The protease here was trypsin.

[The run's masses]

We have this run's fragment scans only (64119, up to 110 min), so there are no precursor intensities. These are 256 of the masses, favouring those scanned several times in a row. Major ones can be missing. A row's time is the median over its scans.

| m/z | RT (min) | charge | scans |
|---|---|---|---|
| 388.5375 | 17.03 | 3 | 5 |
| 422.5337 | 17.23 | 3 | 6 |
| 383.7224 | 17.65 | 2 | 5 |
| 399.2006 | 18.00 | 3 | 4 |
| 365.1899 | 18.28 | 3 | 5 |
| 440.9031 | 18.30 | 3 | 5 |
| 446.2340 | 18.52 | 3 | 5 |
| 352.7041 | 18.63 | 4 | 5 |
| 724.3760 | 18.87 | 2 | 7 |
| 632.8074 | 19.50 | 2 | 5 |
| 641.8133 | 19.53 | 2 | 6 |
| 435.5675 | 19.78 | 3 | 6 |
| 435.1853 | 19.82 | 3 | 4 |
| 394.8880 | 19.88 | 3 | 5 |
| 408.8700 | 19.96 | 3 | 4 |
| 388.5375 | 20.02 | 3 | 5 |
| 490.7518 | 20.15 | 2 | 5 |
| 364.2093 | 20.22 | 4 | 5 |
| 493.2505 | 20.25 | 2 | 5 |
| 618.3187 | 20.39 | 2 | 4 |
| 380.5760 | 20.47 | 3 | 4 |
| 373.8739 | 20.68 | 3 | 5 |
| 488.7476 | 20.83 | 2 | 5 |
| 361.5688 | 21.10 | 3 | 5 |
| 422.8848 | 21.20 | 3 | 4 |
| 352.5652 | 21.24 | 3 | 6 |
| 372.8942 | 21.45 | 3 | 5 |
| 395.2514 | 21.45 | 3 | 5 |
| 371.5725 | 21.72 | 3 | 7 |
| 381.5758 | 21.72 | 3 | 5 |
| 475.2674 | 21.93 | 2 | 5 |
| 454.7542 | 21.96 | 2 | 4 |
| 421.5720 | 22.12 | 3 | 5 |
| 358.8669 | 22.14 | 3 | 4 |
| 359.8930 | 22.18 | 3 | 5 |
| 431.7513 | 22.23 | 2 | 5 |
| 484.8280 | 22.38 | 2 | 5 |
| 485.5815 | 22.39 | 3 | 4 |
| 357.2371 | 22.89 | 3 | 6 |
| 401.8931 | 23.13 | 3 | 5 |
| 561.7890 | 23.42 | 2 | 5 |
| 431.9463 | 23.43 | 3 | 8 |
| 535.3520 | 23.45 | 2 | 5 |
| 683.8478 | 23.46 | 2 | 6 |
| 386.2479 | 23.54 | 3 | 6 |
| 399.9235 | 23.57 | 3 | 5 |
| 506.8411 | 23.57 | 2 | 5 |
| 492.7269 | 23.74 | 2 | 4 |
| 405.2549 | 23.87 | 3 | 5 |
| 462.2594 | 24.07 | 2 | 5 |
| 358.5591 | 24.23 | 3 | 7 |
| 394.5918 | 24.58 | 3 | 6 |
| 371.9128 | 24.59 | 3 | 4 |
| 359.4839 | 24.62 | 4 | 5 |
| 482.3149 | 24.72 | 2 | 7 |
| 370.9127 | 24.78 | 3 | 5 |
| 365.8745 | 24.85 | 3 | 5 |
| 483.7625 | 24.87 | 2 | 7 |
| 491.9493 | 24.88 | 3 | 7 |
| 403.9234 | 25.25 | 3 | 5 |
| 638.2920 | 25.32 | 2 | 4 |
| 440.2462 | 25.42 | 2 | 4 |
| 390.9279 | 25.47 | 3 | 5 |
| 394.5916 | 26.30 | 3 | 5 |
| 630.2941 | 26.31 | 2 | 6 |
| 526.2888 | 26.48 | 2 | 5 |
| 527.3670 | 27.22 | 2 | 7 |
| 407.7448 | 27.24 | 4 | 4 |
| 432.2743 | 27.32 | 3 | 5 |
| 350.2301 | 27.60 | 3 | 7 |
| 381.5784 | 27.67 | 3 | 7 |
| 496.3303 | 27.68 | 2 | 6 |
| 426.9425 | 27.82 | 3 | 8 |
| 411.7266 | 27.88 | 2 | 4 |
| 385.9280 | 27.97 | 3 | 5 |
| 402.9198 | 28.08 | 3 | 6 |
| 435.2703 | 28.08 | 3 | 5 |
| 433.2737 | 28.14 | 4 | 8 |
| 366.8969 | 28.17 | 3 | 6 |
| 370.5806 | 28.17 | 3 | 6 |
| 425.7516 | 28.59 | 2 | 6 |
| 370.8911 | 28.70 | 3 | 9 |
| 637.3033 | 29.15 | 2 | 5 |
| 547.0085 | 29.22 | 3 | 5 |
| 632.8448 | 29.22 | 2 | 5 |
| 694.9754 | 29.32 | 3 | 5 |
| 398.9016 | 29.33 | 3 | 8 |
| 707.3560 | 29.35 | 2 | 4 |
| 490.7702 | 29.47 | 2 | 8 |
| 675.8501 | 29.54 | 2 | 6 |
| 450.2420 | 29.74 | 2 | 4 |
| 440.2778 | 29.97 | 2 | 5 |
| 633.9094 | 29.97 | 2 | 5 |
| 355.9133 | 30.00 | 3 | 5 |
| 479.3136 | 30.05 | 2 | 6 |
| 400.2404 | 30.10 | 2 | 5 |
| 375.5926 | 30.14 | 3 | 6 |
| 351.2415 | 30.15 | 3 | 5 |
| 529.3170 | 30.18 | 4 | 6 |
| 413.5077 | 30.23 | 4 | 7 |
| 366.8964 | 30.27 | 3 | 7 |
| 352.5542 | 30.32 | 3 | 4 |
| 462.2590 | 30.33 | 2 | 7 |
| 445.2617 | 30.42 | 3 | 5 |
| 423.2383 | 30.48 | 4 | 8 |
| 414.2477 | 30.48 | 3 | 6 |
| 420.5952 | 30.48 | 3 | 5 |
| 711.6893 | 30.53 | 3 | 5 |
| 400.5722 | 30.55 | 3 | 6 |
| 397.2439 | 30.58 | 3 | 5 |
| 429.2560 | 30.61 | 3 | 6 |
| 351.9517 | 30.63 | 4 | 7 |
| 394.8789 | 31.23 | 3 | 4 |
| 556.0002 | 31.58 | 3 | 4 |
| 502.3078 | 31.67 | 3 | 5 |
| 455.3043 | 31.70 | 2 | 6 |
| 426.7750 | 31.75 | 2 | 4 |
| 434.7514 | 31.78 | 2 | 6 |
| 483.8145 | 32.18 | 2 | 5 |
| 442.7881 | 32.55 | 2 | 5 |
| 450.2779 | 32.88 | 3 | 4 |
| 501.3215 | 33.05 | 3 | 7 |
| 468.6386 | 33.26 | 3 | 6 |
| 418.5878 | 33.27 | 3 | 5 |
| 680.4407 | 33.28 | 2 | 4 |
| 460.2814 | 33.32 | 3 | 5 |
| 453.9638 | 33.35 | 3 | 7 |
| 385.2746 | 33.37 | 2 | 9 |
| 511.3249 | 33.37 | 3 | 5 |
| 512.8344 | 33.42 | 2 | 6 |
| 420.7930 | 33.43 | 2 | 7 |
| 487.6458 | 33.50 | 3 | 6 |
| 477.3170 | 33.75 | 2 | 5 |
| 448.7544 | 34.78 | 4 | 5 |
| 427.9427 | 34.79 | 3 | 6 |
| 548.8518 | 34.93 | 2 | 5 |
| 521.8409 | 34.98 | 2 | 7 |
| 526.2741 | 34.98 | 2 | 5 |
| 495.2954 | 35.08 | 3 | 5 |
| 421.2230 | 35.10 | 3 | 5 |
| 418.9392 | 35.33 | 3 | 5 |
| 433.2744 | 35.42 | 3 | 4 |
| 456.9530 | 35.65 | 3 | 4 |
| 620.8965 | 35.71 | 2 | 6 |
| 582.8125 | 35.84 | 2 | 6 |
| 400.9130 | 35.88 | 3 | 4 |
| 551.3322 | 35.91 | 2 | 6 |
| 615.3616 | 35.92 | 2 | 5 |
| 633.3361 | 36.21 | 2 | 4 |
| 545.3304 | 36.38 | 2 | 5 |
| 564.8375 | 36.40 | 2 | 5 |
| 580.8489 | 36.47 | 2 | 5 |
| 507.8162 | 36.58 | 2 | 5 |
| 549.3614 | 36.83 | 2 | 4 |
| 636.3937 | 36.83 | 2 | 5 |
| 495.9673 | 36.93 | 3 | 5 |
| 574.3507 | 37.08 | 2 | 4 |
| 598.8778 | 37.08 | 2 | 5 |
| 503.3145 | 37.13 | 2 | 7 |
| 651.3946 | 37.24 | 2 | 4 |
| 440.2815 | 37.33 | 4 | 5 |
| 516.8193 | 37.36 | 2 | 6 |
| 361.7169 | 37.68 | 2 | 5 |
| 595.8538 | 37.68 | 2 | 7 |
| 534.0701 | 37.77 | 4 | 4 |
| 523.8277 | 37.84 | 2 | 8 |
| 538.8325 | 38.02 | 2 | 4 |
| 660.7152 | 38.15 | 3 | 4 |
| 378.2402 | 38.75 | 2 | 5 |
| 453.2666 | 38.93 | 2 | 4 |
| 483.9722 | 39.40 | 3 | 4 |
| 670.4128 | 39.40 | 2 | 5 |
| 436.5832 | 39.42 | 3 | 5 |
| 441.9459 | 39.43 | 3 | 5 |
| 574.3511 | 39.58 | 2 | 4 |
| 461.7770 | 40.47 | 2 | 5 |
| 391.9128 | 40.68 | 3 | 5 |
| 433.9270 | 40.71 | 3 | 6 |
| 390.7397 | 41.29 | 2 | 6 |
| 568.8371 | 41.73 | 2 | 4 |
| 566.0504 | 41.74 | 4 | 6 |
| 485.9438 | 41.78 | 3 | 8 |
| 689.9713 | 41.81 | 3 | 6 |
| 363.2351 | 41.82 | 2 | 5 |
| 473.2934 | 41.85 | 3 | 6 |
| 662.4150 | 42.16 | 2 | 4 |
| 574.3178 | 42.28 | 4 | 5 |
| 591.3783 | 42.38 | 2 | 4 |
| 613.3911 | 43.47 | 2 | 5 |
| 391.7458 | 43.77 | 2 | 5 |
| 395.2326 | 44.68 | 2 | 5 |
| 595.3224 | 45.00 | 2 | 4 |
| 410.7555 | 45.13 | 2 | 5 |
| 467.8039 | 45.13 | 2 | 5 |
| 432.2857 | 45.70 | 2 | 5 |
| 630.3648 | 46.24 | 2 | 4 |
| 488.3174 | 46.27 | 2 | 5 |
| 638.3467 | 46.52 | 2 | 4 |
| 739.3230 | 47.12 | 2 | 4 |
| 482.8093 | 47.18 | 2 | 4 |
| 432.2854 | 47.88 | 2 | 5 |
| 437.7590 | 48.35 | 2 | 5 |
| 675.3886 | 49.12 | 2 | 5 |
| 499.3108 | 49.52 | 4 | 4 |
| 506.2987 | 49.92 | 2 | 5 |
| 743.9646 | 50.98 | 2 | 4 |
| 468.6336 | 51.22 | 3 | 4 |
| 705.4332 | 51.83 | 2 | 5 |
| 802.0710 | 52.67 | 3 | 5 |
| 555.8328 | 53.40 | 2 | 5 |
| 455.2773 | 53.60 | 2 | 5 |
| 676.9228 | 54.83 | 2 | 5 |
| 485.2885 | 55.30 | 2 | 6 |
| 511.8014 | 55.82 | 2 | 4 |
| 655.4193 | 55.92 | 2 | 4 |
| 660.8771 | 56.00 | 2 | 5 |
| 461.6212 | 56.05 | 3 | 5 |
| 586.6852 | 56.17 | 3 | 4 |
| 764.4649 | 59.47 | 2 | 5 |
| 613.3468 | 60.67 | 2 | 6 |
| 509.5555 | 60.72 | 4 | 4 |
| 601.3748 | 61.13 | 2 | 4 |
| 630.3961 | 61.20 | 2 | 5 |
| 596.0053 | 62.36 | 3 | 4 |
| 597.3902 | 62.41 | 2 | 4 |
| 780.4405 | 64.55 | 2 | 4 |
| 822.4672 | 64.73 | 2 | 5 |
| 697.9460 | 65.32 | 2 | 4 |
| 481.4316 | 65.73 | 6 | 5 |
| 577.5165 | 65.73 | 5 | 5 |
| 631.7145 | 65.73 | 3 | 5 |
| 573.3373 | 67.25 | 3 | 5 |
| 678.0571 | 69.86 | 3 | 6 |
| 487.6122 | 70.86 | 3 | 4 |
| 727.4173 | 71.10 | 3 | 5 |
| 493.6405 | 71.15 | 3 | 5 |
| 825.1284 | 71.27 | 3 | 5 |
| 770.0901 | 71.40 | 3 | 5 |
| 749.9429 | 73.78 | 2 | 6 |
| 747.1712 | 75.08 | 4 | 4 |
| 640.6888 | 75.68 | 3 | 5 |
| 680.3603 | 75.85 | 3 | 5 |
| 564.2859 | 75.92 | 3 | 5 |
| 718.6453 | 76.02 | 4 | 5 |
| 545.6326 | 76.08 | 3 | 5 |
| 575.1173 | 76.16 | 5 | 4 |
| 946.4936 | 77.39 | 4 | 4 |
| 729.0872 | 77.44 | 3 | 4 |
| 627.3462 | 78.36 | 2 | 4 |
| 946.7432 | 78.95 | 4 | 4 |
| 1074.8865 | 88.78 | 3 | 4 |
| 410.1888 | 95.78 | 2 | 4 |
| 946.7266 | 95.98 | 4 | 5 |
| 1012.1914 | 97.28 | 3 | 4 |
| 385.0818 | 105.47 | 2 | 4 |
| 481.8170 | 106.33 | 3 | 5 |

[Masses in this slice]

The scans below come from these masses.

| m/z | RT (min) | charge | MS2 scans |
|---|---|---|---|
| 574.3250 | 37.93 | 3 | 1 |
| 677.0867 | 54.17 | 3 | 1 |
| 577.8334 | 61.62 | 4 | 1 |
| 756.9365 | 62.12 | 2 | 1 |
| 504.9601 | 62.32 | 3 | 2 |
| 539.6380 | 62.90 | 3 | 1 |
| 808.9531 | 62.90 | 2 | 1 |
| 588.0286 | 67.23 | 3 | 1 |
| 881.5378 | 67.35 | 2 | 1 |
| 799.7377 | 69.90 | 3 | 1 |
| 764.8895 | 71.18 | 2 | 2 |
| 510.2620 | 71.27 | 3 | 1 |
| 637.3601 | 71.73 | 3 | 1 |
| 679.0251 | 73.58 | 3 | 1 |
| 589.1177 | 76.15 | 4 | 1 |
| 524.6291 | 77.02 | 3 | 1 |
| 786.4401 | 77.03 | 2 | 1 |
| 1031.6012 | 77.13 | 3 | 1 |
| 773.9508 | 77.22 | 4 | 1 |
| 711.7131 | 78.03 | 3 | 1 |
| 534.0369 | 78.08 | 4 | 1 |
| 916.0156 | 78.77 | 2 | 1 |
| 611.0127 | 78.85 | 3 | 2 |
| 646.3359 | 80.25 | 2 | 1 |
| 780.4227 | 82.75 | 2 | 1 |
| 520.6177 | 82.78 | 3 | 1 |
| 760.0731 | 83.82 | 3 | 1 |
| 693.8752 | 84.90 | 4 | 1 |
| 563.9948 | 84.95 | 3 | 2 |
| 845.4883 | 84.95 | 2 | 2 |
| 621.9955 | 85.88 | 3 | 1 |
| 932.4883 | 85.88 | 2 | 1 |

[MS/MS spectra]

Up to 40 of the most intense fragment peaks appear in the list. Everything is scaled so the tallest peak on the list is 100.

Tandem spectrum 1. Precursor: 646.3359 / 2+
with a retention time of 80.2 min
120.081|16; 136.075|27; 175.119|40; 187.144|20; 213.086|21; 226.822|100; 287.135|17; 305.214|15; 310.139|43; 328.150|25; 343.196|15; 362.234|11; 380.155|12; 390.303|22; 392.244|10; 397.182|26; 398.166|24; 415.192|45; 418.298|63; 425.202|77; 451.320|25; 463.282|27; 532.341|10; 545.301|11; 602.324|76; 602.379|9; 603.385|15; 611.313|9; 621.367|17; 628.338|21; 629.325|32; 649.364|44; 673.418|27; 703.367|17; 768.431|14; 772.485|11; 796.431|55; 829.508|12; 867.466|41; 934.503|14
What each peak is: y3 (328.150) | y4 (425.202) | b1 (392.244) | b2 (463.282) | b3 (649.364) | b4 (796.431) | b5 (867.466) | y2-H2O (213.086) | y3-H2O (310.139) | a3 (621.367) | a4 (768.431) | Imm-F (120.081) | whole tag (305.214)
Interpretation: (tmtpro)-SAWFAPPDP
Reliability: 99%

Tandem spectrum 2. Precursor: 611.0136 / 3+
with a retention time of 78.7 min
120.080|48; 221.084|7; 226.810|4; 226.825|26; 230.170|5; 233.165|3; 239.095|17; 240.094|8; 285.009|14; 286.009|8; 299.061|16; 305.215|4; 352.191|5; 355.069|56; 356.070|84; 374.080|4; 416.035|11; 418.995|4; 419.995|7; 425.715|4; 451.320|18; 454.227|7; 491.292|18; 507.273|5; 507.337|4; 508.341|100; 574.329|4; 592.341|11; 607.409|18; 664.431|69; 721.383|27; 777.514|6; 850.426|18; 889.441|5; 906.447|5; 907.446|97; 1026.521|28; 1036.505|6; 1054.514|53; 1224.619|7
What each peak is: y1 (451.320) | y2 (508.341) | y3 (607.409) | y4 (664.431) | y5 (777.514) | b1 (491.292) | b2 (592.341) | b3 (721.383) | b4 (850.426) | b5 (907.446) | b6 (1054.514) | b8 (1224.619) | b2-H2O (574.329) | b5-H2O (889.441) | b6-H2O (1036.505) | a6 (1026.521) | Imm-F (120.080) | whole tag (305.215)
Interpretation: (tmtpro)-WTEEGFIGVGK(tmtpro)
Reliability: 99%

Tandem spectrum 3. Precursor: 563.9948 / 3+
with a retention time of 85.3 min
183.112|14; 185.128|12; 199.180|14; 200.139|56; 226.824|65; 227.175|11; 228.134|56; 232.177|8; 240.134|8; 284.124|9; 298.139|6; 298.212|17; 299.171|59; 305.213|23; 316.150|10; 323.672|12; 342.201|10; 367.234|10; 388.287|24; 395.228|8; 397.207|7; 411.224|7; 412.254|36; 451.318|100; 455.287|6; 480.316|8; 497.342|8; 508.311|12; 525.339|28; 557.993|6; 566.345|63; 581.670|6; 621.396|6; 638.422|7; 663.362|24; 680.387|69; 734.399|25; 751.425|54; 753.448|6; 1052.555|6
What each peak is: y1 (451.318) | y2 (566.345) | y3 (680.387) | y4 (751.425) | y7 (1052.555) | b2 (228.134) | b3 (299.171) | b4 (412.254) | b5 (525.339) | b6 (638.422) | b7 (753.448) | y3-NH3 (663.362) | y4-NH3 (734.399) | b4-NH3 (395.228) | b5-NH3 (508.311) | b6-NH3 (621.396) | a2 (200.139) | a5 (497.342) | precursor-H2O³⁺ (557.993) | internal-LA (185.128) | internal-LL-CO (199.180) | internal-LL (227.175) | internal-LDS-H2O (298.139) | internal-LAL (298.212) | internal-LDS (316.150) | internal-LLD (342.201) | internal-LLLD (455.287) | whole tag (305.213)
Interpretation: NLALLLDSVANDK(tmtpro)
Reliability: 99%

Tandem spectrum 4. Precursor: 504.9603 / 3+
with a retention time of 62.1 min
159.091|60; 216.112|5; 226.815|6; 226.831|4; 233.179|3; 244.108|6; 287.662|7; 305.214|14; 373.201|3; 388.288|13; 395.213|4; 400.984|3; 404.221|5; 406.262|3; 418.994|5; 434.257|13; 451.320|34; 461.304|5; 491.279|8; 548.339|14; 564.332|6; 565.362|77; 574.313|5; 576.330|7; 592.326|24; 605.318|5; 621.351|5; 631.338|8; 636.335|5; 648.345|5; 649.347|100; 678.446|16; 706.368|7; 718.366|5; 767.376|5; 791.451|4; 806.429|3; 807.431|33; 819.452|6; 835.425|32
What each peak is: y1 (451.320) | y2 (565.362) | y3 (678.446) | b1 (434.257) | b2 (491.279) | b3 (592.326) | b4 (649.347) | b5 (835.425) | y2-NH3 (548.339) | b3-H2O (574.313) | b4-H2O (631.338) | a1 (406.262) | a3 (564.332) | a4 (621.351) | a5 (807.431) | internal-GW-CO (216.112) | internal-GW (244.108) | Imm-W (159.091) | whole tag (305.214)
Interpretation: (tmtpro)-EGTGWLNK(tmtpro)
Reliability: 99%

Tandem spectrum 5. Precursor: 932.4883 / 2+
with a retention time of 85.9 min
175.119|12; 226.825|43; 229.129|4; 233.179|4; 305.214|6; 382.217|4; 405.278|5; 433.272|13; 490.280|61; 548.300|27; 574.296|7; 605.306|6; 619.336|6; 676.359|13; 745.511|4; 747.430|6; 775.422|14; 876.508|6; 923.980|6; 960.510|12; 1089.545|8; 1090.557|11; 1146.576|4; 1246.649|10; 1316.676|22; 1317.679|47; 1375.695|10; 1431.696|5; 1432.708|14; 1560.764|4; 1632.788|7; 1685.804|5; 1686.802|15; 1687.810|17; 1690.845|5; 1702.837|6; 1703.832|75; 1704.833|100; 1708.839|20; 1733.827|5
What each peak is: y1 (175.119) | y4 (490.280) | y5 (605.306) | y9 (1089.545) | y12 (1316.676) | y13 (1431.696) | b1 (433.272) | b2 (548.300) | b3 (619.336) | b4 (676.359) | b5 (775.422) | b7 (960.510) | b8 (1146.576) | y2-NH3 (229.129) | a1 (405.278) | a5 (747.430) | precursor-NH3²⁺ (923.980) | whole tag (305.214)
Interpretation: (tmtpro)-QDAGVGQWIDLMAR
Reliability: 99%

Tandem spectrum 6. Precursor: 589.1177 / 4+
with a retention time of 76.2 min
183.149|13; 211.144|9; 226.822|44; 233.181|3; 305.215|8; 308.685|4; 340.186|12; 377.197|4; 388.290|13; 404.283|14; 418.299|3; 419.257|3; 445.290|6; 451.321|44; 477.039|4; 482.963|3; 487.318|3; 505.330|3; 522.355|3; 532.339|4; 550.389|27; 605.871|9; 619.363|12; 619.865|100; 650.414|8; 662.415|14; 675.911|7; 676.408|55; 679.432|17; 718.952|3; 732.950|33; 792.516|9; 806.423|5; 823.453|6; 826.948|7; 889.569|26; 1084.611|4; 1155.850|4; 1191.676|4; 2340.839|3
What each peak is: y1 (451.321) | y2 (550.389) | y3 (679.432) | y4 (792.516) | y5 (889.569) | y5²⁺ (445.290) | b1 (404.283) | b2 (505.330) | b5 (806.423) | b6²⁺ (619.865) | b7²⁺ (676.408) | b8²⁺ (732.950) | b2-H2O (487.318) | internal-LP-CO (183.149) | internal-LP (211.144) | internal-PLE (340.186) | whole tag (305.215)
Interpretation: (tmtpro)-VTEDGK(tmtpro)ILPLEVK(tmtpro)
Reliability: 99%

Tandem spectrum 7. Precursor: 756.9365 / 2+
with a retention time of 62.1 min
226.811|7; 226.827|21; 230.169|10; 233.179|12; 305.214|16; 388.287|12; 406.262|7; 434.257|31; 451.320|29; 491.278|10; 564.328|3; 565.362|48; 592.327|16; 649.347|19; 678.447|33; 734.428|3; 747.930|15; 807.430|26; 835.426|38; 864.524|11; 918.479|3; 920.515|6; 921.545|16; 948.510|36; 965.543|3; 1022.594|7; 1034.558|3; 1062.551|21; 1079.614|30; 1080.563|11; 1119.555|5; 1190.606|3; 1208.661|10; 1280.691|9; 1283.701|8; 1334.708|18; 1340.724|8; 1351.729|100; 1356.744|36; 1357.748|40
The same neutral mass as scan 4, at another charge and at about the same time. The peaks in common include that scan's b1, b2, b3, b4, b5, y1, y2 and y3.
What each peak is: y1 (451.320) | y2 (565.362) | y3 (678.447) | y4 (864.524) | y5 (921.545) | y6 (1022.594) | y7 (1079.614) | b1 (434.257) | b2 (491.278) | b3 (592.327) | b4 (649.347) | b5 (835.426) | b6 (948.510) | b7 (1062.551) | a1 (406.262) | a3 (564.328) | a5 (807.430) | a6 (920.515) | a7 (1034.558) | precursor-H2O²⁺ (747.930) | whole tag (305.214)
Interpretation: (tmtpro)-EGTGWLNK(tmtpro)
Reliability: 99%

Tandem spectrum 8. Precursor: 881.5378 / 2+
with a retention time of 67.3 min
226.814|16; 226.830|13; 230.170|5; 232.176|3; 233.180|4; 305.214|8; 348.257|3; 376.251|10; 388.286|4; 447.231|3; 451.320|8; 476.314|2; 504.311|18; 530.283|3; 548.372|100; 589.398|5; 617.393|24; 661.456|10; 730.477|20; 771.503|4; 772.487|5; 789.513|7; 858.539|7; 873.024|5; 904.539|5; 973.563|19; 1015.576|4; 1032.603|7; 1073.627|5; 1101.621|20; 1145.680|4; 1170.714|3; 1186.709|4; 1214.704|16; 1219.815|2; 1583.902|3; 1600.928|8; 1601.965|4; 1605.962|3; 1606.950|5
What each peak is: y1 (451.320) | y2 (548.372) | y3 (661.456) | y4 (789.513) | y5 (904.539) | y6 (1032.603) | y7 (1145.680) | b1 (376.251) | b2 (504.311) | b3 (617.393) | b4 (730.477) | b5 (858.539) | b6 (973.563) | b7 (1101.621) | b8 (1214.704) | y4-H2O (771.503) | y4-NH3 (772.487) | y6-NH3 (1015.576) | a1 (348.257) | a2 (476.314) | a3 (589.398) | a7 (1073.627) | a8 (1186.709) | precursor-NH3²⁺ (873.024) | whole tag (305.214)
Interpretation: (tmtpro)-AQLIQDQLPK(tmtpro)
Reliability: 99%

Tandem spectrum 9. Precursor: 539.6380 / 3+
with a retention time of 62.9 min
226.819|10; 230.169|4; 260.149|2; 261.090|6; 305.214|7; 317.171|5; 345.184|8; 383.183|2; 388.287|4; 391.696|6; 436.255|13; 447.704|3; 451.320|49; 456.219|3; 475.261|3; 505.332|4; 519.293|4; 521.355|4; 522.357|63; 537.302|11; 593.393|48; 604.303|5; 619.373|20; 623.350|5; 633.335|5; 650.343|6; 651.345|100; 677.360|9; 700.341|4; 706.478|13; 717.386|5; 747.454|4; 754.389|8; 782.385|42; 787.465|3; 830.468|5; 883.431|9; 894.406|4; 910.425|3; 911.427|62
What each peak is: y1 (451.320) | y2 (522.357) | y3 (593.393) | y4 (706.478) | b1 (436.255) | b2 (537.302) | b3 (651.345) | b4 (782.385) | b5 (911.427) | y2-NH3 (505.332) | b2-H2O (519.293) | b3-H2O (633.335) | b5-NH3 (894.406) | a3 (623.350) | a4 (754.389) | a5 (883.431) | internal-ME (261.090) | whole tag (305.214)
Interpretation: (tmtpro)-MTNMELAAK(tmtpro)
Reliability: 99%

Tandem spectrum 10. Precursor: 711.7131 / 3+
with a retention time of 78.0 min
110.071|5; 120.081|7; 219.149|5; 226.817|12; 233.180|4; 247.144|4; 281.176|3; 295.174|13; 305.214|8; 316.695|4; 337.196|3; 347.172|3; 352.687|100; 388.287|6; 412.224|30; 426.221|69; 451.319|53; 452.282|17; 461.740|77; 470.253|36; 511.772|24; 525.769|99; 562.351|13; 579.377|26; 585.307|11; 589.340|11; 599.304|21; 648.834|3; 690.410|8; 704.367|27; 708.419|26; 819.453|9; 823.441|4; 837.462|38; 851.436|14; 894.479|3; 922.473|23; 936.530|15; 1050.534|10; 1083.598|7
What each peak is: y1 (451.319) | y2 (579.377) | y3 (708.419) | y4 (837.462) | y5 (936.530) | y6 (1083.598) | b1 (452.282) | b2 (589.340) | b2²⁺ (295.174) | b3 (704.367) | b3²⁺ (352.687) | b4 (851.436) | b4²⁺ (426.221) | b5 (922.473) | b5²⁺ (461.740) | b6 (1050.534) | b6²⁺ (525.769) | b7²⁺ (599.304) | b8²⁺ (648.834) | y2-NH3 (562.351) | y3-H2O (690.410) | y4-H2O (819.453) | a4 (823.441) | a5 (894.479) | internal-FV-CO (219.149) | internal-FV (247.144) | internal-FAQ (347.172) | Imm-H (110.071) | Imm-F (120.081) | whole tag (305.214)
Interpretation: (tmtpro)-FHDFAQFVEEQK(tmtpro)
Reliability: 99%

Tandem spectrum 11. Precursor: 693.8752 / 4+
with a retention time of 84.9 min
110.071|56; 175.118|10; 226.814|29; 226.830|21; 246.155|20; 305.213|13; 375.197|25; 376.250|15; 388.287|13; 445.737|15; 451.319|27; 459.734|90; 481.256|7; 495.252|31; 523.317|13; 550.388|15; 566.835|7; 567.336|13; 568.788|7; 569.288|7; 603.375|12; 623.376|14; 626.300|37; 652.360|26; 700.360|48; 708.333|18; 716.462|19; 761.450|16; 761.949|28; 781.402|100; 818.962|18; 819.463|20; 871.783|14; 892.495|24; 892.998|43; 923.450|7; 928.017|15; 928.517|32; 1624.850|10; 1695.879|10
What each peak is: y1 (175.118) | y2 (246.155) | y3 (375.197) | y6 (700.360) | y7²⁺ (566.835) | y8²⁺ (623.376) | y10²⁺ (761.450) | y11²⁺ (818.962) | y12²⁺ (892.495) | y13²⁺ (928.017) | b1 (376.250) | b2 (523.317) | b3 (652.360) | b4 (781.402) | b5²⁺ (459.734) | b6²⁺ (495.252) | b7²⁺ (568.788) | b8²⁺ (626.300) | Imm-H (110.071) | whole tag (305.213) | b7²⁺ 13C (569.288) | y10²⁺ 13C (761.949) | y11²⁺ 13C (819.463) | y12²⁺ 13C (892.998) | y13²⁺ 13C (928.517)
Interpretation: (tmtpro)-AFEEHAFDYLLK(tmtpro)PIDEAR
Reliability: 99%

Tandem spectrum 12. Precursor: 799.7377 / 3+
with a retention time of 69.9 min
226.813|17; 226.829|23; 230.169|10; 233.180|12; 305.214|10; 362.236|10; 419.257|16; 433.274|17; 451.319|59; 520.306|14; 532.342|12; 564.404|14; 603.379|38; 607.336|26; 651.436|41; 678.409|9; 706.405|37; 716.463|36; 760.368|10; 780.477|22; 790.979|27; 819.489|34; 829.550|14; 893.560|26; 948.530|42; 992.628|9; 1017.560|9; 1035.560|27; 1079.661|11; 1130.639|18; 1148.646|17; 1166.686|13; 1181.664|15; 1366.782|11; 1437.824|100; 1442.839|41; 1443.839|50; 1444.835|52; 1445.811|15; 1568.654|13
What each peak is: y6 (760.368) | y14 (1568.654) | b1 (419.257) | b2 (532.342) | b3 (603.379) | b4 (716.463) | b5 (829.550) | whole tag (305.214)
Interpretation: (tmtpro)-NLALLPSGSDSYDTFHRAE
Reliability: 90%

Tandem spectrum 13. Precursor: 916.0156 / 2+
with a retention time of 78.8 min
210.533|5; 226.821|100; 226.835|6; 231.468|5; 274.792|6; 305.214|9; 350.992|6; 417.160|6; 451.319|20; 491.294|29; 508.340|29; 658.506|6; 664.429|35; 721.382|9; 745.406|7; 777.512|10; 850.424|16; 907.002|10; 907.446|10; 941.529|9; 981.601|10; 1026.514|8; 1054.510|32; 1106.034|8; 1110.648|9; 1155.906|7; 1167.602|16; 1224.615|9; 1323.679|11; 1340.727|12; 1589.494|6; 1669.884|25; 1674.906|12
Same neutral mass as scan 2, in a different charge state and at about the same time. Recurring here: that scan's b4, b5, b6, b8, y1, y2, y4 and y5.
What each peak is: y1 (451.319) | y2 (508.340) | y4 (664.429) | y5 (777.512) | y7 (981.601) | y8 (1110.648) | y10 (1340.727) | b1 (491.294) | b3 (721.382) | b4 (850.424) | b5 (907.446) | b6 (1054.510) | b7 (1167.602) | b8 (1224.615) | b9 (1323.679) | a6 (1026.514) | precursor-H2O²⁺ (907.002) | internal-TEEG (417.160) | whole tag (305.214)
Interpretation: (tmtpro)-WTEEGFIGVGK(tmtpro)
Reliability: 99%

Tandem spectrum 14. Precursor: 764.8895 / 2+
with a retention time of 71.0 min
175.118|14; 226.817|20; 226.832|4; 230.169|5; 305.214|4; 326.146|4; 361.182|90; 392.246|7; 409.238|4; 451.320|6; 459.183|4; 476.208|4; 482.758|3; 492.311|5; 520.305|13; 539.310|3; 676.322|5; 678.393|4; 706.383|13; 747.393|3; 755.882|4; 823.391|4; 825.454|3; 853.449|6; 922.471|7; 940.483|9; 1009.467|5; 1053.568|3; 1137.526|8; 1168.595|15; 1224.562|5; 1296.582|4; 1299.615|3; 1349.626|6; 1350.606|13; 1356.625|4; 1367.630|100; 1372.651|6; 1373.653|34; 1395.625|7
What each peak is: y1 (175.118) | y3 (361.182) | y4 (476.208) | y6 (676.322) | y7 (823.391) | y8 (1009.467) | y10 (1137.526) | b1 (392.246) | b3 (520.305) | b4 (706.383) | b5 (853.449) | b6 (940.483) | b7 (1053.568) | b8 (1168.595) | y4-NH3 (459.183) | b6-H2O (922.471) | a3 (492.311) | a5 (825.454) | precursor-H2O²⁺ (755.882) | whole tag (305.214)
Interpretation: (tmtpro)-SGAWFSIN(deam)GER
Reliability: 99%

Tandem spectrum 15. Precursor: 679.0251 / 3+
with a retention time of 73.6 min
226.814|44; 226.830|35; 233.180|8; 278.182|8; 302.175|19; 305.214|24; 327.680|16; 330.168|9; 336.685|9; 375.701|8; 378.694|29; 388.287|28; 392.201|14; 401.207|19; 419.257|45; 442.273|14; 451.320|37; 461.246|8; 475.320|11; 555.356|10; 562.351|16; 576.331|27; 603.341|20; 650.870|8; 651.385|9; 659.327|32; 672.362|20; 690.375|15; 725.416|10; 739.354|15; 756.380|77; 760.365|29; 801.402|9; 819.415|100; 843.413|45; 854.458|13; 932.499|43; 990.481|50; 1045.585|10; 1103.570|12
What each peak is: y5 (659.327) | y5²⁺ (330.168) | y6 (756.380) | y6²⁺ (378.694) | y7 (843.413) | y8 (990.481) | y9 (1103.570) | b1 (419.257) | b3 (603.341) | b4 (690.375) | b5 (819.415) | b6 (932.499) | b7 (1045.585) | y6-NH3 (739.354) | b4-H2O (672.362) | b5-H2O (801.402) | whole tag (305.214)
Interpretation: (tmtpro)-NPSSELLFSPPMQQR
Reliability: 99%

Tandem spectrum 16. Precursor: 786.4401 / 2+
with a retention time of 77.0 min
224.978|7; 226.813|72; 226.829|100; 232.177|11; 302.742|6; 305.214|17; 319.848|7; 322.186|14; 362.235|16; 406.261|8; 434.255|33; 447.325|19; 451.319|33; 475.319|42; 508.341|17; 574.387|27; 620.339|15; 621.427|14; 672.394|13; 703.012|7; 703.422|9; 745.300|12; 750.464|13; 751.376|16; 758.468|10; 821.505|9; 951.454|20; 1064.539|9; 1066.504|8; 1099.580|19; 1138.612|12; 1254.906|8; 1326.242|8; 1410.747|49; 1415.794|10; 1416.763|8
What each peak is: y1 (451.319) | y2 (508.341) | y3 (621.427) | y4 (750.464) | y5 (821.505) | b1 (434.255) | b2 (620.339) | b3 (751.376) | b5 (951.454) | b6 (1064.539) | a1 (406.261) | whole tag (305.214)
Interpretation: (tmtpro)-EWMAELGK(tmtpro)
Reliability: 99%

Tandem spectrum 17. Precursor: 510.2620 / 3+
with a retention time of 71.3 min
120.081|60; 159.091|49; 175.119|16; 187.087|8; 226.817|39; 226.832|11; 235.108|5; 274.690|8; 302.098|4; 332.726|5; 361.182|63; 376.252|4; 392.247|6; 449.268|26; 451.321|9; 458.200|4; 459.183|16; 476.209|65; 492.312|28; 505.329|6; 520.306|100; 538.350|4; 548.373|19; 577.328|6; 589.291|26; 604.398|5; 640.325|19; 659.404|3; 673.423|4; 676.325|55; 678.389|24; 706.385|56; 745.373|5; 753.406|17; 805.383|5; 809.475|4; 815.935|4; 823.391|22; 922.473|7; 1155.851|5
Same neutral mass as scan 14, in a different charge state and at about the same time. The peaks in common include that scan's b1, b3, b4, y1, y3, y4, y6 and y7.
What each peak is: y1 (175.119) | y3 (361.182) | y4 (476.209) | y5 (589.291) | y6 (676.325) | y7 (823.391) | b1 (392.247) | b2 (449.268) | b3 (520.306) | b4 (706.385) | y4-H2O (458.200) | y4-NH3 (459.183) | y7-H2O (805.383) | b6-H2O (922.473) | a3 (492.312) | a4 (678.389) | internal-FS (235.108) | internal-N(deam)GE (302.098) | Imm-F (120.081) | Imm-W (159.091)
Interpretation: (tmtpro)-SGAWFSIN(deam)GER
Reliability: 99%

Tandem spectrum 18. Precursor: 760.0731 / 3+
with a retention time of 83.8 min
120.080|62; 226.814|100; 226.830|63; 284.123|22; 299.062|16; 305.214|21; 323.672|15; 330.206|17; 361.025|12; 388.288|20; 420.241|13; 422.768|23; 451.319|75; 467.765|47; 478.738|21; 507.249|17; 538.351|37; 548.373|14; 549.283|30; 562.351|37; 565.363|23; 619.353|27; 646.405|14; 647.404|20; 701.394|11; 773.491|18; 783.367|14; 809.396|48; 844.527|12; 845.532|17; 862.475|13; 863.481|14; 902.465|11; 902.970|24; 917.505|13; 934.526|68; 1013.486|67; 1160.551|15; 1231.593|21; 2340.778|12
What each peak is: y1 (451.319) | y2 (565.363) | y6 (934.526) | y6²⁺ (467.765) | b1 (420.241) | b2 (549.283) | b4 (809.396) | b6 (1013.486) | b7 (1160.551) | b8 (1231.593) | y6-NH3 (917.505) | Imm-F (120.080) | whole tag (305.214)
Interpretation: (tmtpro)-DEPYFGFAIPGTNNK(tmtpro)
Reliability: 99%

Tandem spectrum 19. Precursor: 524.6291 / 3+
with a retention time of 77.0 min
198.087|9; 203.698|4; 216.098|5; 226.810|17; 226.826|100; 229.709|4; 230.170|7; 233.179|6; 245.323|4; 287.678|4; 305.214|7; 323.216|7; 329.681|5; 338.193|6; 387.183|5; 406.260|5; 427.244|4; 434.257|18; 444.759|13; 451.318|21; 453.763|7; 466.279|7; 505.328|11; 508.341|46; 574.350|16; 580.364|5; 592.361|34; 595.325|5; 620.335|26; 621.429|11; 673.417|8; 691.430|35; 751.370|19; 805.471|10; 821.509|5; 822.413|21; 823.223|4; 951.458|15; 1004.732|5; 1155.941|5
Same neutral mass as scan 16, in a different charge state and at about the same time. The peaks in common include scan 16's b1, b2, b3, b5, y1, y2, y3 and y5.
What each peak is: y1 (451.318) | y2 (508.341) | y3 (621.429) | y5 (821.509) | b1 (434.257) | b2 (620.335) | b3 (751.370) | b4 (822.413) | b5 (951.458) | a1 (406.260) | whole tag (305.214)
Interpretation: (tmtpro)-EWMAELGK(tmtpro)
Reliability: 99%

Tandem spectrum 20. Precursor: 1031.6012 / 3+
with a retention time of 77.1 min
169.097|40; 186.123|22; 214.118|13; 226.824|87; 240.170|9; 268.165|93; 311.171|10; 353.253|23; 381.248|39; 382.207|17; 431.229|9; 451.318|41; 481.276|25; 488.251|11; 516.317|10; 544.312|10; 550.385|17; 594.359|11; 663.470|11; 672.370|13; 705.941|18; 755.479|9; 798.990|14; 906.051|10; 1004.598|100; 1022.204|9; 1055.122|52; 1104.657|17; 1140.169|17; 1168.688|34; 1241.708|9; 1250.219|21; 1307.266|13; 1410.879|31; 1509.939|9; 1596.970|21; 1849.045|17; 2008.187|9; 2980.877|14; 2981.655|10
What each peak is: y1 (451.318) | y2 (550.385) | y3 (663.470) | y7 (1410.879) | y7²⁺ (705.941) | y8 (1509.939) | y8²⁺ (755.479) | y9 (1596.970) | y9²⁺ (798.990) | y13 (2008.187) | y13²⁺ (1004.598) | y14²⁺ (1055.122) | y15²⁺ (1104.657) | y16²⁺ (1140.169) | y17²⁺ (1168.688) | y18²⁺ (1250.219) | b2 (214.118) | b3 (311.171) | b4 (382.207) | b5 (481.276) | b6 (594.359) | y18-NH3²⁺ (1241.708) | a2 (186.123) | internal-PA (169.097) | internal-VPA (268.165) | internal-PAVI (381.248) | internal-PAVIY (544.312)
Interpretation: NVPAVIYGAVTPTNVSVGEK(tmtpro)EIVK(tmtpro)
Reliability: 99%

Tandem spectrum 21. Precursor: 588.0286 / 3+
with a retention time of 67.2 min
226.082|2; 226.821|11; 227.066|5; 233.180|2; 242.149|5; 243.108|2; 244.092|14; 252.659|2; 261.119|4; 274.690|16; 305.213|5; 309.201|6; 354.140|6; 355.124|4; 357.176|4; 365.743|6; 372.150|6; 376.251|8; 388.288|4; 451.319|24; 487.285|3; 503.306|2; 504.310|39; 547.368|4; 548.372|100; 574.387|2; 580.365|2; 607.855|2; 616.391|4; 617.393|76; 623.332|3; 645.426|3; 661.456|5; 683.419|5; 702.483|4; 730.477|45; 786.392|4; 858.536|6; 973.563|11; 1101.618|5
The same neutral mass as scan 8, at another charge and at about the same time. Shared peaks include scan 8's b3, b4, b5, b6, b7, y1, y2 and y3.
What each peak is: y1 (451.319) | y2 (548.372) | y2²⁺ (274.690) | y3 (661.456) | b1 (376.251) | b2 (504.310) | b3 (617.393) | b4 (730.477) | b5 (858.536) | b6 (973.563) | b7 (1101.618) | b2-NH3 (487.285) | a4 (702.483) | internal-QL (242.149) | internal-QD (244.092) | internal-IQD (357.176) | internal-QDQ (372.150) | whole tag (305.213)
Interpretation: (tmtpro)-AQLIQDQLPK(tmtpro)
Reliability: 99%

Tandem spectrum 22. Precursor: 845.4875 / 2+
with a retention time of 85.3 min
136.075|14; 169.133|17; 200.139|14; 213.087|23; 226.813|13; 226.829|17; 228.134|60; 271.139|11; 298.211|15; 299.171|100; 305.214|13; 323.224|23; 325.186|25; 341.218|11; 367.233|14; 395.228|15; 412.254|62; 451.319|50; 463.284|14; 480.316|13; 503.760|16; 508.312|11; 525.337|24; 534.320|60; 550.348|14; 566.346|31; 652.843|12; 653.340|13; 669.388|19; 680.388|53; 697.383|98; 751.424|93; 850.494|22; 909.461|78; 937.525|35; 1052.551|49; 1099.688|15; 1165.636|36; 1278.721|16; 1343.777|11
Same neutral mass as scan 3, in a different charge state and at about the same time. Shared peaks include that scan's b3, b4, b5, y1, y2, y3, y4 and y7.
What each peak is: y1 (451.319) | y2 (566.346) | y3 (680.388) | y4 (751.424) | y5 (850.494) | y6 (937.525) | y7 (1052.551) | y8 (1165.636) | y9 (1278.721) | b2 (228.134) | b3 (299.171) | b4 (412.254) | b5 (525.337) | b4-NH3 (395.228) | b5-NH3 (508.312) | a2 (200.139) | internal-LAL (298.211) | whole tag (305.214)
Interpretation: NLALLLDSVANDK(tmtpro)
Reliability: 99%

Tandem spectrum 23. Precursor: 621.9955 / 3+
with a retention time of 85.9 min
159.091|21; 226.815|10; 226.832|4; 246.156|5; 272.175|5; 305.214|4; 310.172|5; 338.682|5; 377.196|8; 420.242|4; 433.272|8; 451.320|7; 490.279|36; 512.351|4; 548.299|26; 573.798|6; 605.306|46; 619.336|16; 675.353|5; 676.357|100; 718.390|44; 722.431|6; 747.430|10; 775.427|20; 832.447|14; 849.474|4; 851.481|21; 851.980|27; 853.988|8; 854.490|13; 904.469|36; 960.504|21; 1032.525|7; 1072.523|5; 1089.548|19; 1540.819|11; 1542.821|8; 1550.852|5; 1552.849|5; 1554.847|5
Same neutral mass as scan 5, at another charge and at about the same time. Shared peaks include scan 5's b2, b3, b4, b5, b7, y4, y5 and y9.
What each peak is: y2 (246.156) | y3 (377.196) | y4 (490.279) | y5 (605.306) | y6 (718.390) | y7 (904.469) | y8 (1032.525) | y9 (1089.548) | b1 (433.272) | b2 (548.299) | b3 (619.336) | b4 (676.357) | b5 (775.427) | b6 (832.447) | b7 (960.504) | y9-NH3 (1072.523) | a5 (747.430) | Imm-W (159.091) | whole tag (305.214)
Interpretation: (tmtpro)-QDAGVGQWIDLMAR
Reliability: 99%

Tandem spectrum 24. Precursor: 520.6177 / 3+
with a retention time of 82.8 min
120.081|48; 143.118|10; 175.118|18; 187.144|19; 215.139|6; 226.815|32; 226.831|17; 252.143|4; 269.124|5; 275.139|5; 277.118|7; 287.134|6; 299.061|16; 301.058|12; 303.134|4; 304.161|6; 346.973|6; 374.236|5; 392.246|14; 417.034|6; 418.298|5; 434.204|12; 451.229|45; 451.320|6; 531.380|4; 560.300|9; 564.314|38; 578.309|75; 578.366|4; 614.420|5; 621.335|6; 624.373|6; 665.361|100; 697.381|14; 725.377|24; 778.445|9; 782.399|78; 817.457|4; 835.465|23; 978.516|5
What each peak is: y1 (175.118) | y2 (304.161) | y3 (451.229) | y4 (564.314) | y5 (665.361) | y6 (778.445) | y7 (835.465) | b1 (392.246) | b3 (578.309) | b4 (725.377) | b5 (782.399) | y2-NH3 (287.134) | y3-NH3 (434.204) | y7-H2O (817.457) | b3-H2O (560.300) | b7-H2O (978.516) | a4 (697.381) | internal-IT-CO (187.144) | internal-IT (215.139) | internal-FE (277.118) | Imm-F (120.081)
Interpretation: (tmtpro)-SEGFGITLFER
Reliability: 99%

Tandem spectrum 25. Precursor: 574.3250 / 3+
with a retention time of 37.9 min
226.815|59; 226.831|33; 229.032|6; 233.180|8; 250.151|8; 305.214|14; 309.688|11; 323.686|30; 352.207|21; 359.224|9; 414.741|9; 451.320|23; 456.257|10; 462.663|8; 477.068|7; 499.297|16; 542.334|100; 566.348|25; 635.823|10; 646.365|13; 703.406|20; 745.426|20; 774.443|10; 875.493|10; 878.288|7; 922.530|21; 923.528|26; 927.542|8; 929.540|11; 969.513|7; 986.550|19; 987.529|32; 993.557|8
What each peak is: y1 (451.320) | y2 (566.348) | y3 (703.406) | y3²⁺ (352.207) | y4 (774.443) | y5 (875.493) | b2 (499.297) | b2²⁺ (250.151) | b3 (646.365) | b3²⁺ (323.686) | b4 (745.426) | b9²⁺ (635.823) | b5-H2O²⁺ (414.741) | whole tag (305.214)
Interpretation: (tmtpro)-HGFVTTAHDK(tmtpro)
Reliability: 99%

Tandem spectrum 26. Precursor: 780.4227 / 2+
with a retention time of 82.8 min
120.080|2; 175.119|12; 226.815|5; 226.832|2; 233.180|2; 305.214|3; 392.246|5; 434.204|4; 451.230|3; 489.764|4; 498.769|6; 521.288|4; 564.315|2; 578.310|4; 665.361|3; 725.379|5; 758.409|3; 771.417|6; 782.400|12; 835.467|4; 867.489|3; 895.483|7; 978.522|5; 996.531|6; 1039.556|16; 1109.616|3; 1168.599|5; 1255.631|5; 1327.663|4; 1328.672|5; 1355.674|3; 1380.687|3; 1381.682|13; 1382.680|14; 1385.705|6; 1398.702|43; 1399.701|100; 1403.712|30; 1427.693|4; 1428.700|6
Same neutral mass as scan 24, at another charge and at about the same time. Recurring here: scan 24's b3, b4, b5, y1, y3, y4, y5 and y7.
What each peak is: y1 (175.119) | y3 (451.230) | y4 (564.315) | y5 (665.361) | y7 (835.467) | y9 (1039.556) | y10 (1168.599) | b1 (392.246) | b2 (521.288) | b3 (578.310) | b4 (725.379) | b5 (782.400) | b6 (895.483) | b7 (996.531) | b8 (1109.616) | y3-NH3 (434.204) | b7-H2O (978.522) | a6 (867.489) | precursor-H2O²⁺ (771.417) | Imm-F (120.080) | whole tag (305.214)
Interpretation: (tmtpro)-SEGFGITLFER
Reliability: 99%

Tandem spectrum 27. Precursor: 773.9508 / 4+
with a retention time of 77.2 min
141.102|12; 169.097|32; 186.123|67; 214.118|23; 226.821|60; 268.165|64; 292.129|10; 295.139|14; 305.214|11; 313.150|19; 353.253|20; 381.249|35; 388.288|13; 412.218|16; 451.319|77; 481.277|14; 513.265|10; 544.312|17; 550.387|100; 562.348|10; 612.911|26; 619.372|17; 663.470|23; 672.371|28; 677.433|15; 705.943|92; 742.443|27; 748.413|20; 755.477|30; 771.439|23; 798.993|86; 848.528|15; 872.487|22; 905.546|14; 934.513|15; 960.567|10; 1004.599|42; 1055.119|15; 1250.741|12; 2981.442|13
Same neutral mass as scan 20, at another charge and at about the same time. Recurring here: that scan's y1, y2, y3, y7²⁺, y8²⁺, y9²⁺, y13²⁺ and y14²⁺.
What each peak is: y1 (451.319) | y2 (550.387) | y3 (663.470) | y5²⁺ (612.911) | y6²⁺ (677.433) | y7²⁺ (705.943) | y8²⁺ (755.477) | y9²⁺ (798.993) | y10²⁺ (848.528) | y11²⁺ (905.546) | y13²⁺ (1004.599) | y14²⁺ (1055.119) | y22³⁺ (960.567) | b2 (214.118) | b5 (481.277) | a2 (186.123) | internal-PA-CO (141.102) | internal-PA (169.097) | internal-VPA (268.165) | internal-YGA (292.129) | internal-PTN-H2O (295.139) | internal-PTN (313.150) | internal-PAVI (381.249) | internal-PTNV (412.218) | internal-PAVIY (544.312) | internal-EK(tmtpro) (562.348) | internal-GEK(tmtpro) (619.372) | internal-GEK(tmtpro)E (748.413) | whole tag (305.214)
Interpretation: NVPAVIYGAVTPTNVSVGEK(tmtpro)EIVK(tmtpro)
Reliability: 99%

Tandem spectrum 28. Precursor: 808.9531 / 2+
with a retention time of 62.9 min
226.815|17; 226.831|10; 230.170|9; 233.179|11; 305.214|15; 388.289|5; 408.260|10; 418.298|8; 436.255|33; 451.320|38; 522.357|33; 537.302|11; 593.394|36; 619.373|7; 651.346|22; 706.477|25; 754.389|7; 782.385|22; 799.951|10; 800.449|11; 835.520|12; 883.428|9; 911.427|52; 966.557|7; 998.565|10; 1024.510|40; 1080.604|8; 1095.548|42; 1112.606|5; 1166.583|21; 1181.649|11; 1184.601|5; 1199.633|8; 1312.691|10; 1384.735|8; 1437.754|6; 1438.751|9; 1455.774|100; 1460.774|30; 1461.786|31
The same neutral mass as scan 9, at another charge and at about the same time. Shared peaks include that scan's b2, b3, b4, b5, y1, y2, y3 and y4.
What each peak is: y1 (451.320) | y2 (522.357) | y3 (593.394) | y4 (706.477) | y5 (835.520) | y6 (966.557) | y7 (1080.604) | y8 (1181.649) | b1 (436.255) | b2 (537.302) | b3 (651.346) | b4 (782.385) | b5 (911.427) | b6 (1024.510) | b7 (1095.548) | b8 (1166.583) | a1 (408.260) | a4 (754.389) | a5 (883.428) | precursor-H2O²⁺ (799.951) | whole tag (305.214) | precursor-H2O²⁺ 13C (800.449)
Interpretation: (tmtpro)-MTNMELAAK(tmtpro)
Reliability: 99%

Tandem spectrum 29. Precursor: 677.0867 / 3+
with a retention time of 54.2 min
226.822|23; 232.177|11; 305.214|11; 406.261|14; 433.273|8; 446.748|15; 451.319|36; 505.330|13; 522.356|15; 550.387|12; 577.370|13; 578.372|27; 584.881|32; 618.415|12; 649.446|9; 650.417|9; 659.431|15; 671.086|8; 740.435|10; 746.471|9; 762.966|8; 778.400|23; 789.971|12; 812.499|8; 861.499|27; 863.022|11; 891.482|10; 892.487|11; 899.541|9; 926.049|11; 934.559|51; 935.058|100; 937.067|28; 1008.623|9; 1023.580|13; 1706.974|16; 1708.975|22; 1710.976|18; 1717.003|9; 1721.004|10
What each peak is: y1 (451.319) | y2 (550.387) | y5²⁺ (584.881) | y8²⁺ (762.966) | y9²⁺ (812.499) | b1 (406.261) | b2 (505.330) | b3 (618.415) | b4 (746.471) | b5 (861.499) | b8²⁺ (740.435) | b9²⁺ (789.971) | precursor-H2O³⁺ (671.086) | whole tag (305.214)
Interpretation: (tmtpro)-TVLQDGEK(tmtpro)VK(tmtpro)
Reliability: 99%

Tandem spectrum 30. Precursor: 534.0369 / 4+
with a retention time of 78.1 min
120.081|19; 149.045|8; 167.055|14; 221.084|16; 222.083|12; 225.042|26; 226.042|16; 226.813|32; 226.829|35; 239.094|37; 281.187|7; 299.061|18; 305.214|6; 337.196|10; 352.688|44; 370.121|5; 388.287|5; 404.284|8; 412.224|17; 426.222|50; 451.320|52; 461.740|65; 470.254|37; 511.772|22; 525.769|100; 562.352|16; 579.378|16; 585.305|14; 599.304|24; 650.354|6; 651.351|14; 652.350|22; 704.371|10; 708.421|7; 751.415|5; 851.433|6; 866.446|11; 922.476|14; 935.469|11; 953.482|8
The same neutral mass as scan 10, at another charge and at about the same time. The peaks in common include scan 10's b4²⁺, b5, b5²⁺, b6²⁺, b7²⁺, y1, y2 and y3.
What each peak is: y1 (451.320) | y2 (579.378) | y3 (708.421) | b3 (704.371) | b3²⁺ (352.688) | b4 (851.433) | b4²⁺ (426.222) | b5 (922.476) | b5²⁺ (461.740) | b6²⁺ (525.769) | b7²⁺ (599.304) | y2-NH3 (562.352) | Imm-F (120.081) | whole tag (305.214)
Interpretation: (tmtpro)-FHDFAQFVEEQK(tmtpro)
Reliability: 99%

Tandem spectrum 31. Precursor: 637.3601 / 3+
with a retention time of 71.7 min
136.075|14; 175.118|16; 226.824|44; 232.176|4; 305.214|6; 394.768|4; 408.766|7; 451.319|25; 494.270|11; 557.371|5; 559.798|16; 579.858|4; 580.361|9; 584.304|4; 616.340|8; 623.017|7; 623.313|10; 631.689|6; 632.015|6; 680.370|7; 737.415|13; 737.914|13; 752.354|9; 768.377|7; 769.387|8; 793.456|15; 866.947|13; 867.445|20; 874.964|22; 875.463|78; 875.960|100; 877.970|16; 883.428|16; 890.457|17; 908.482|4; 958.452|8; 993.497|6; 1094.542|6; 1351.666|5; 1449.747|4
What each peak is: y1 (175.118) | y4 (494.270) | y5 (623.313) | y6 (752.354) | y8 (993.497) | y9 (1094.542) | y12 (1449.747) | b4²⁺ (408.766) | b7²⁺ (579.858) | b10²⁺ (737.415) | b2-NH3 (557.371) | precursor-NH3³⁺ (631.689) | Imm-Y (136.075) | whole tag (305.214) | b10²⁺ 13C (737.914)
Interpretation: (tmtpro)-RLLETLQEEGYVR
Reliability: 99%

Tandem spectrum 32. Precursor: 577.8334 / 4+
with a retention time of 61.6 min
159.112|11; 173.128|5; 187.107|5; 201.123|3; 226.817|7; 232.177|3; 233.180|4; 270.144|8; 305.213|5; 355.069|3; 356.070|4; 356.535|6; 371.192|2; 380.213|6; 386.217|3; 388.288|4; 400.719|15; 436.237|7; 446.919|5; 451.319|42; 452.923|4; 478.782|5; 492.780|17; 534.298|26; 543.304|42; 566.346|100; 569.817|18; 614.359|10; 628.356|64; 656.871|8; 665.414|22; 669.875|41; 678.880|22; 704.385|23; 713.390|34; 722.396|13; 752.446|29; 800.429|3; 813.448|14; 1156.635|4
What each peak is: y1 (451.319) | y2 (566.346) | y3 (665.414) | y4 (752.446) | b4 (800.429) | b4²⁺ (400.719) | b5²⁺ (436.237) | b6²⁺ (492.780) | b7²⁺ (543.304) | b8 (1156.635) | b8³⁺ (386.217) | b9²⁺ (628.356) | b10²⁺ (678.880) | b10³⁺ (452.923) | b11²⁺ (722.396) | b7-H2O²⁺ (534.298) | b8-H2O²⁺ (569.817) | b10-H2O²⁺ (669.875) | b11-H2O²⁺ (713.390) | b13-H2O²⁺ (813.448) | internal-SV-CO (159.112) | internal-VT-CO (173.128) | internal-SV (187.107) | internal-VT (201.123) | whole tag (305.213)
Interpretation: (tmtpro)-RSHDALTAVTSLSVDK(tmtpro)
Reliability: 99%

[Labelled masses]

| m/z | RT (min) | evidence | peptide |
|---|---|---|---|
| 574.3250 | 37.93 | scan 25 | (tmtpro)-HGFVTTAHDK(tmtpro) |
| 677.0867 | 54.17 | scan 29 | (tmtpro)-TVLQDGEK(tmtpro)VK(tmtpro) |
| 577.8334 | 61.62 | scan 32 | (tmtpro)-RSHDALTAVTSLSVDK(tmtpro) |
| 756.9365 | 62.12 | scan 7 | (tmtpro)-EGTGWLNK(tmtpro) |
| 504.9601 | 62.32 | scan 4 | (tmtpro)-EGTGWLNK(tmtpro) |
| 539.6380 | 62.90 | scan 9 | (tmtpro)-MTNMELAAK(tmtpro) |
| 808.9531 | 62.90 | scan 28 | (tmtpro)-MTNMELAAK(tmtpro) |
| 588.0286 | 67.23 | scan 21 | (tmtpro)-AQLIQDQLPK(tmtpro) |
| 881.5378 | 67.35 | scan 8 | (tmtpro)-AQLIQDQLPK(tmtpro) |
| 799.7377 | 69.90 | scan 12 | (tmtpro)-NLALLPSGSDSYDTFHRAE |
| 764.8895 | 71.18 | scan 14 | (tmtpro)-SGAWFSIN(deam)GER |
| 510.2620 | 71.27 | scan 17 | (tmtpro)-SGAWFSIN(deam)GER |
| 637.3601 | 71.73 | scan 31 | (tmtpro)-RLLETLQEEGYVR |
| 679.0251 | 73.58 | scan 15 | (tmtpro)-NPSSELLFSPPMQQR |
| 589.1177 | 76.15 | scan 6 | (tmtpro)-VTEDGK(tmtpro)ILPLEVK(tmtpro) |
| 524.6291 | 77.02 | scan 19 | (tmtpro)-EWMAELGK(tmtpro) |
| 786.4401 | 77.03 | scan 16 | (tmtpro)-EWMAELGK(tmtpro) |
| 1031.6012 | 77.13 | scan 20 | NVPAVIYGAVTPTNVSVGEK(tmtpro)EIVK(tmtpro) |
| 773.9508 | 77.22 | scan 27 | NVPAVIYGAVTPTNVSVGEK(tmtpro)EIVK(tmtpro) |
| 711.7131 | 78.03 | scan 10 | (tmtpro)-FHDFAQFVEEQK(tmtpro) |
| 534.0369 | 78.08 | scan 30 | (tmtpro)-FHDFAQFVEEQK(tmtpro) |
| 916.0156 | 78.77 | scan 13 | (tmtpro)-WTEEGFIGVGK(tmtpro) |
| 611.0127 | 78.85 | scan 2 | (tmtpro)-WTEEGFIGVGK(tmtpro) |
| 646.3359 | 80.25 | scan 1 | (tmtpro)-SAWFAPPDP |
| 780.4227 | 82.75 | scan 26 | (tmtpro)-SEGFGITLFER |
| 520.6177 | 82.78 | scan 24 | (tmtpro)-SEGFGITLFER |
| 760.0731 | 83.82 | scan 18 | (tmtpro)-DEPYFGFAIPGTNNK(tmtpro) |
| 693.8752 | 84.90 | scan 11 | (tmtpro)-AFEEHAFDYLLK(tmtpro)PIDEAR |
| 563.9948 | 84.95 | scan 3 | NLALLLDSVANDK(tmtpro) |
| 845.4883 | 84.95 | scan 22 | NLALLLDSVANDK(tmtpro) |
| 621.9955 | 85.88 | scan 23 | (tmtpro)-QDAGVGQWIDLMAR |
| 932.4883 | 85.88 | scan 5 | (tmtpro)-QDAGVGQWIDLMAR |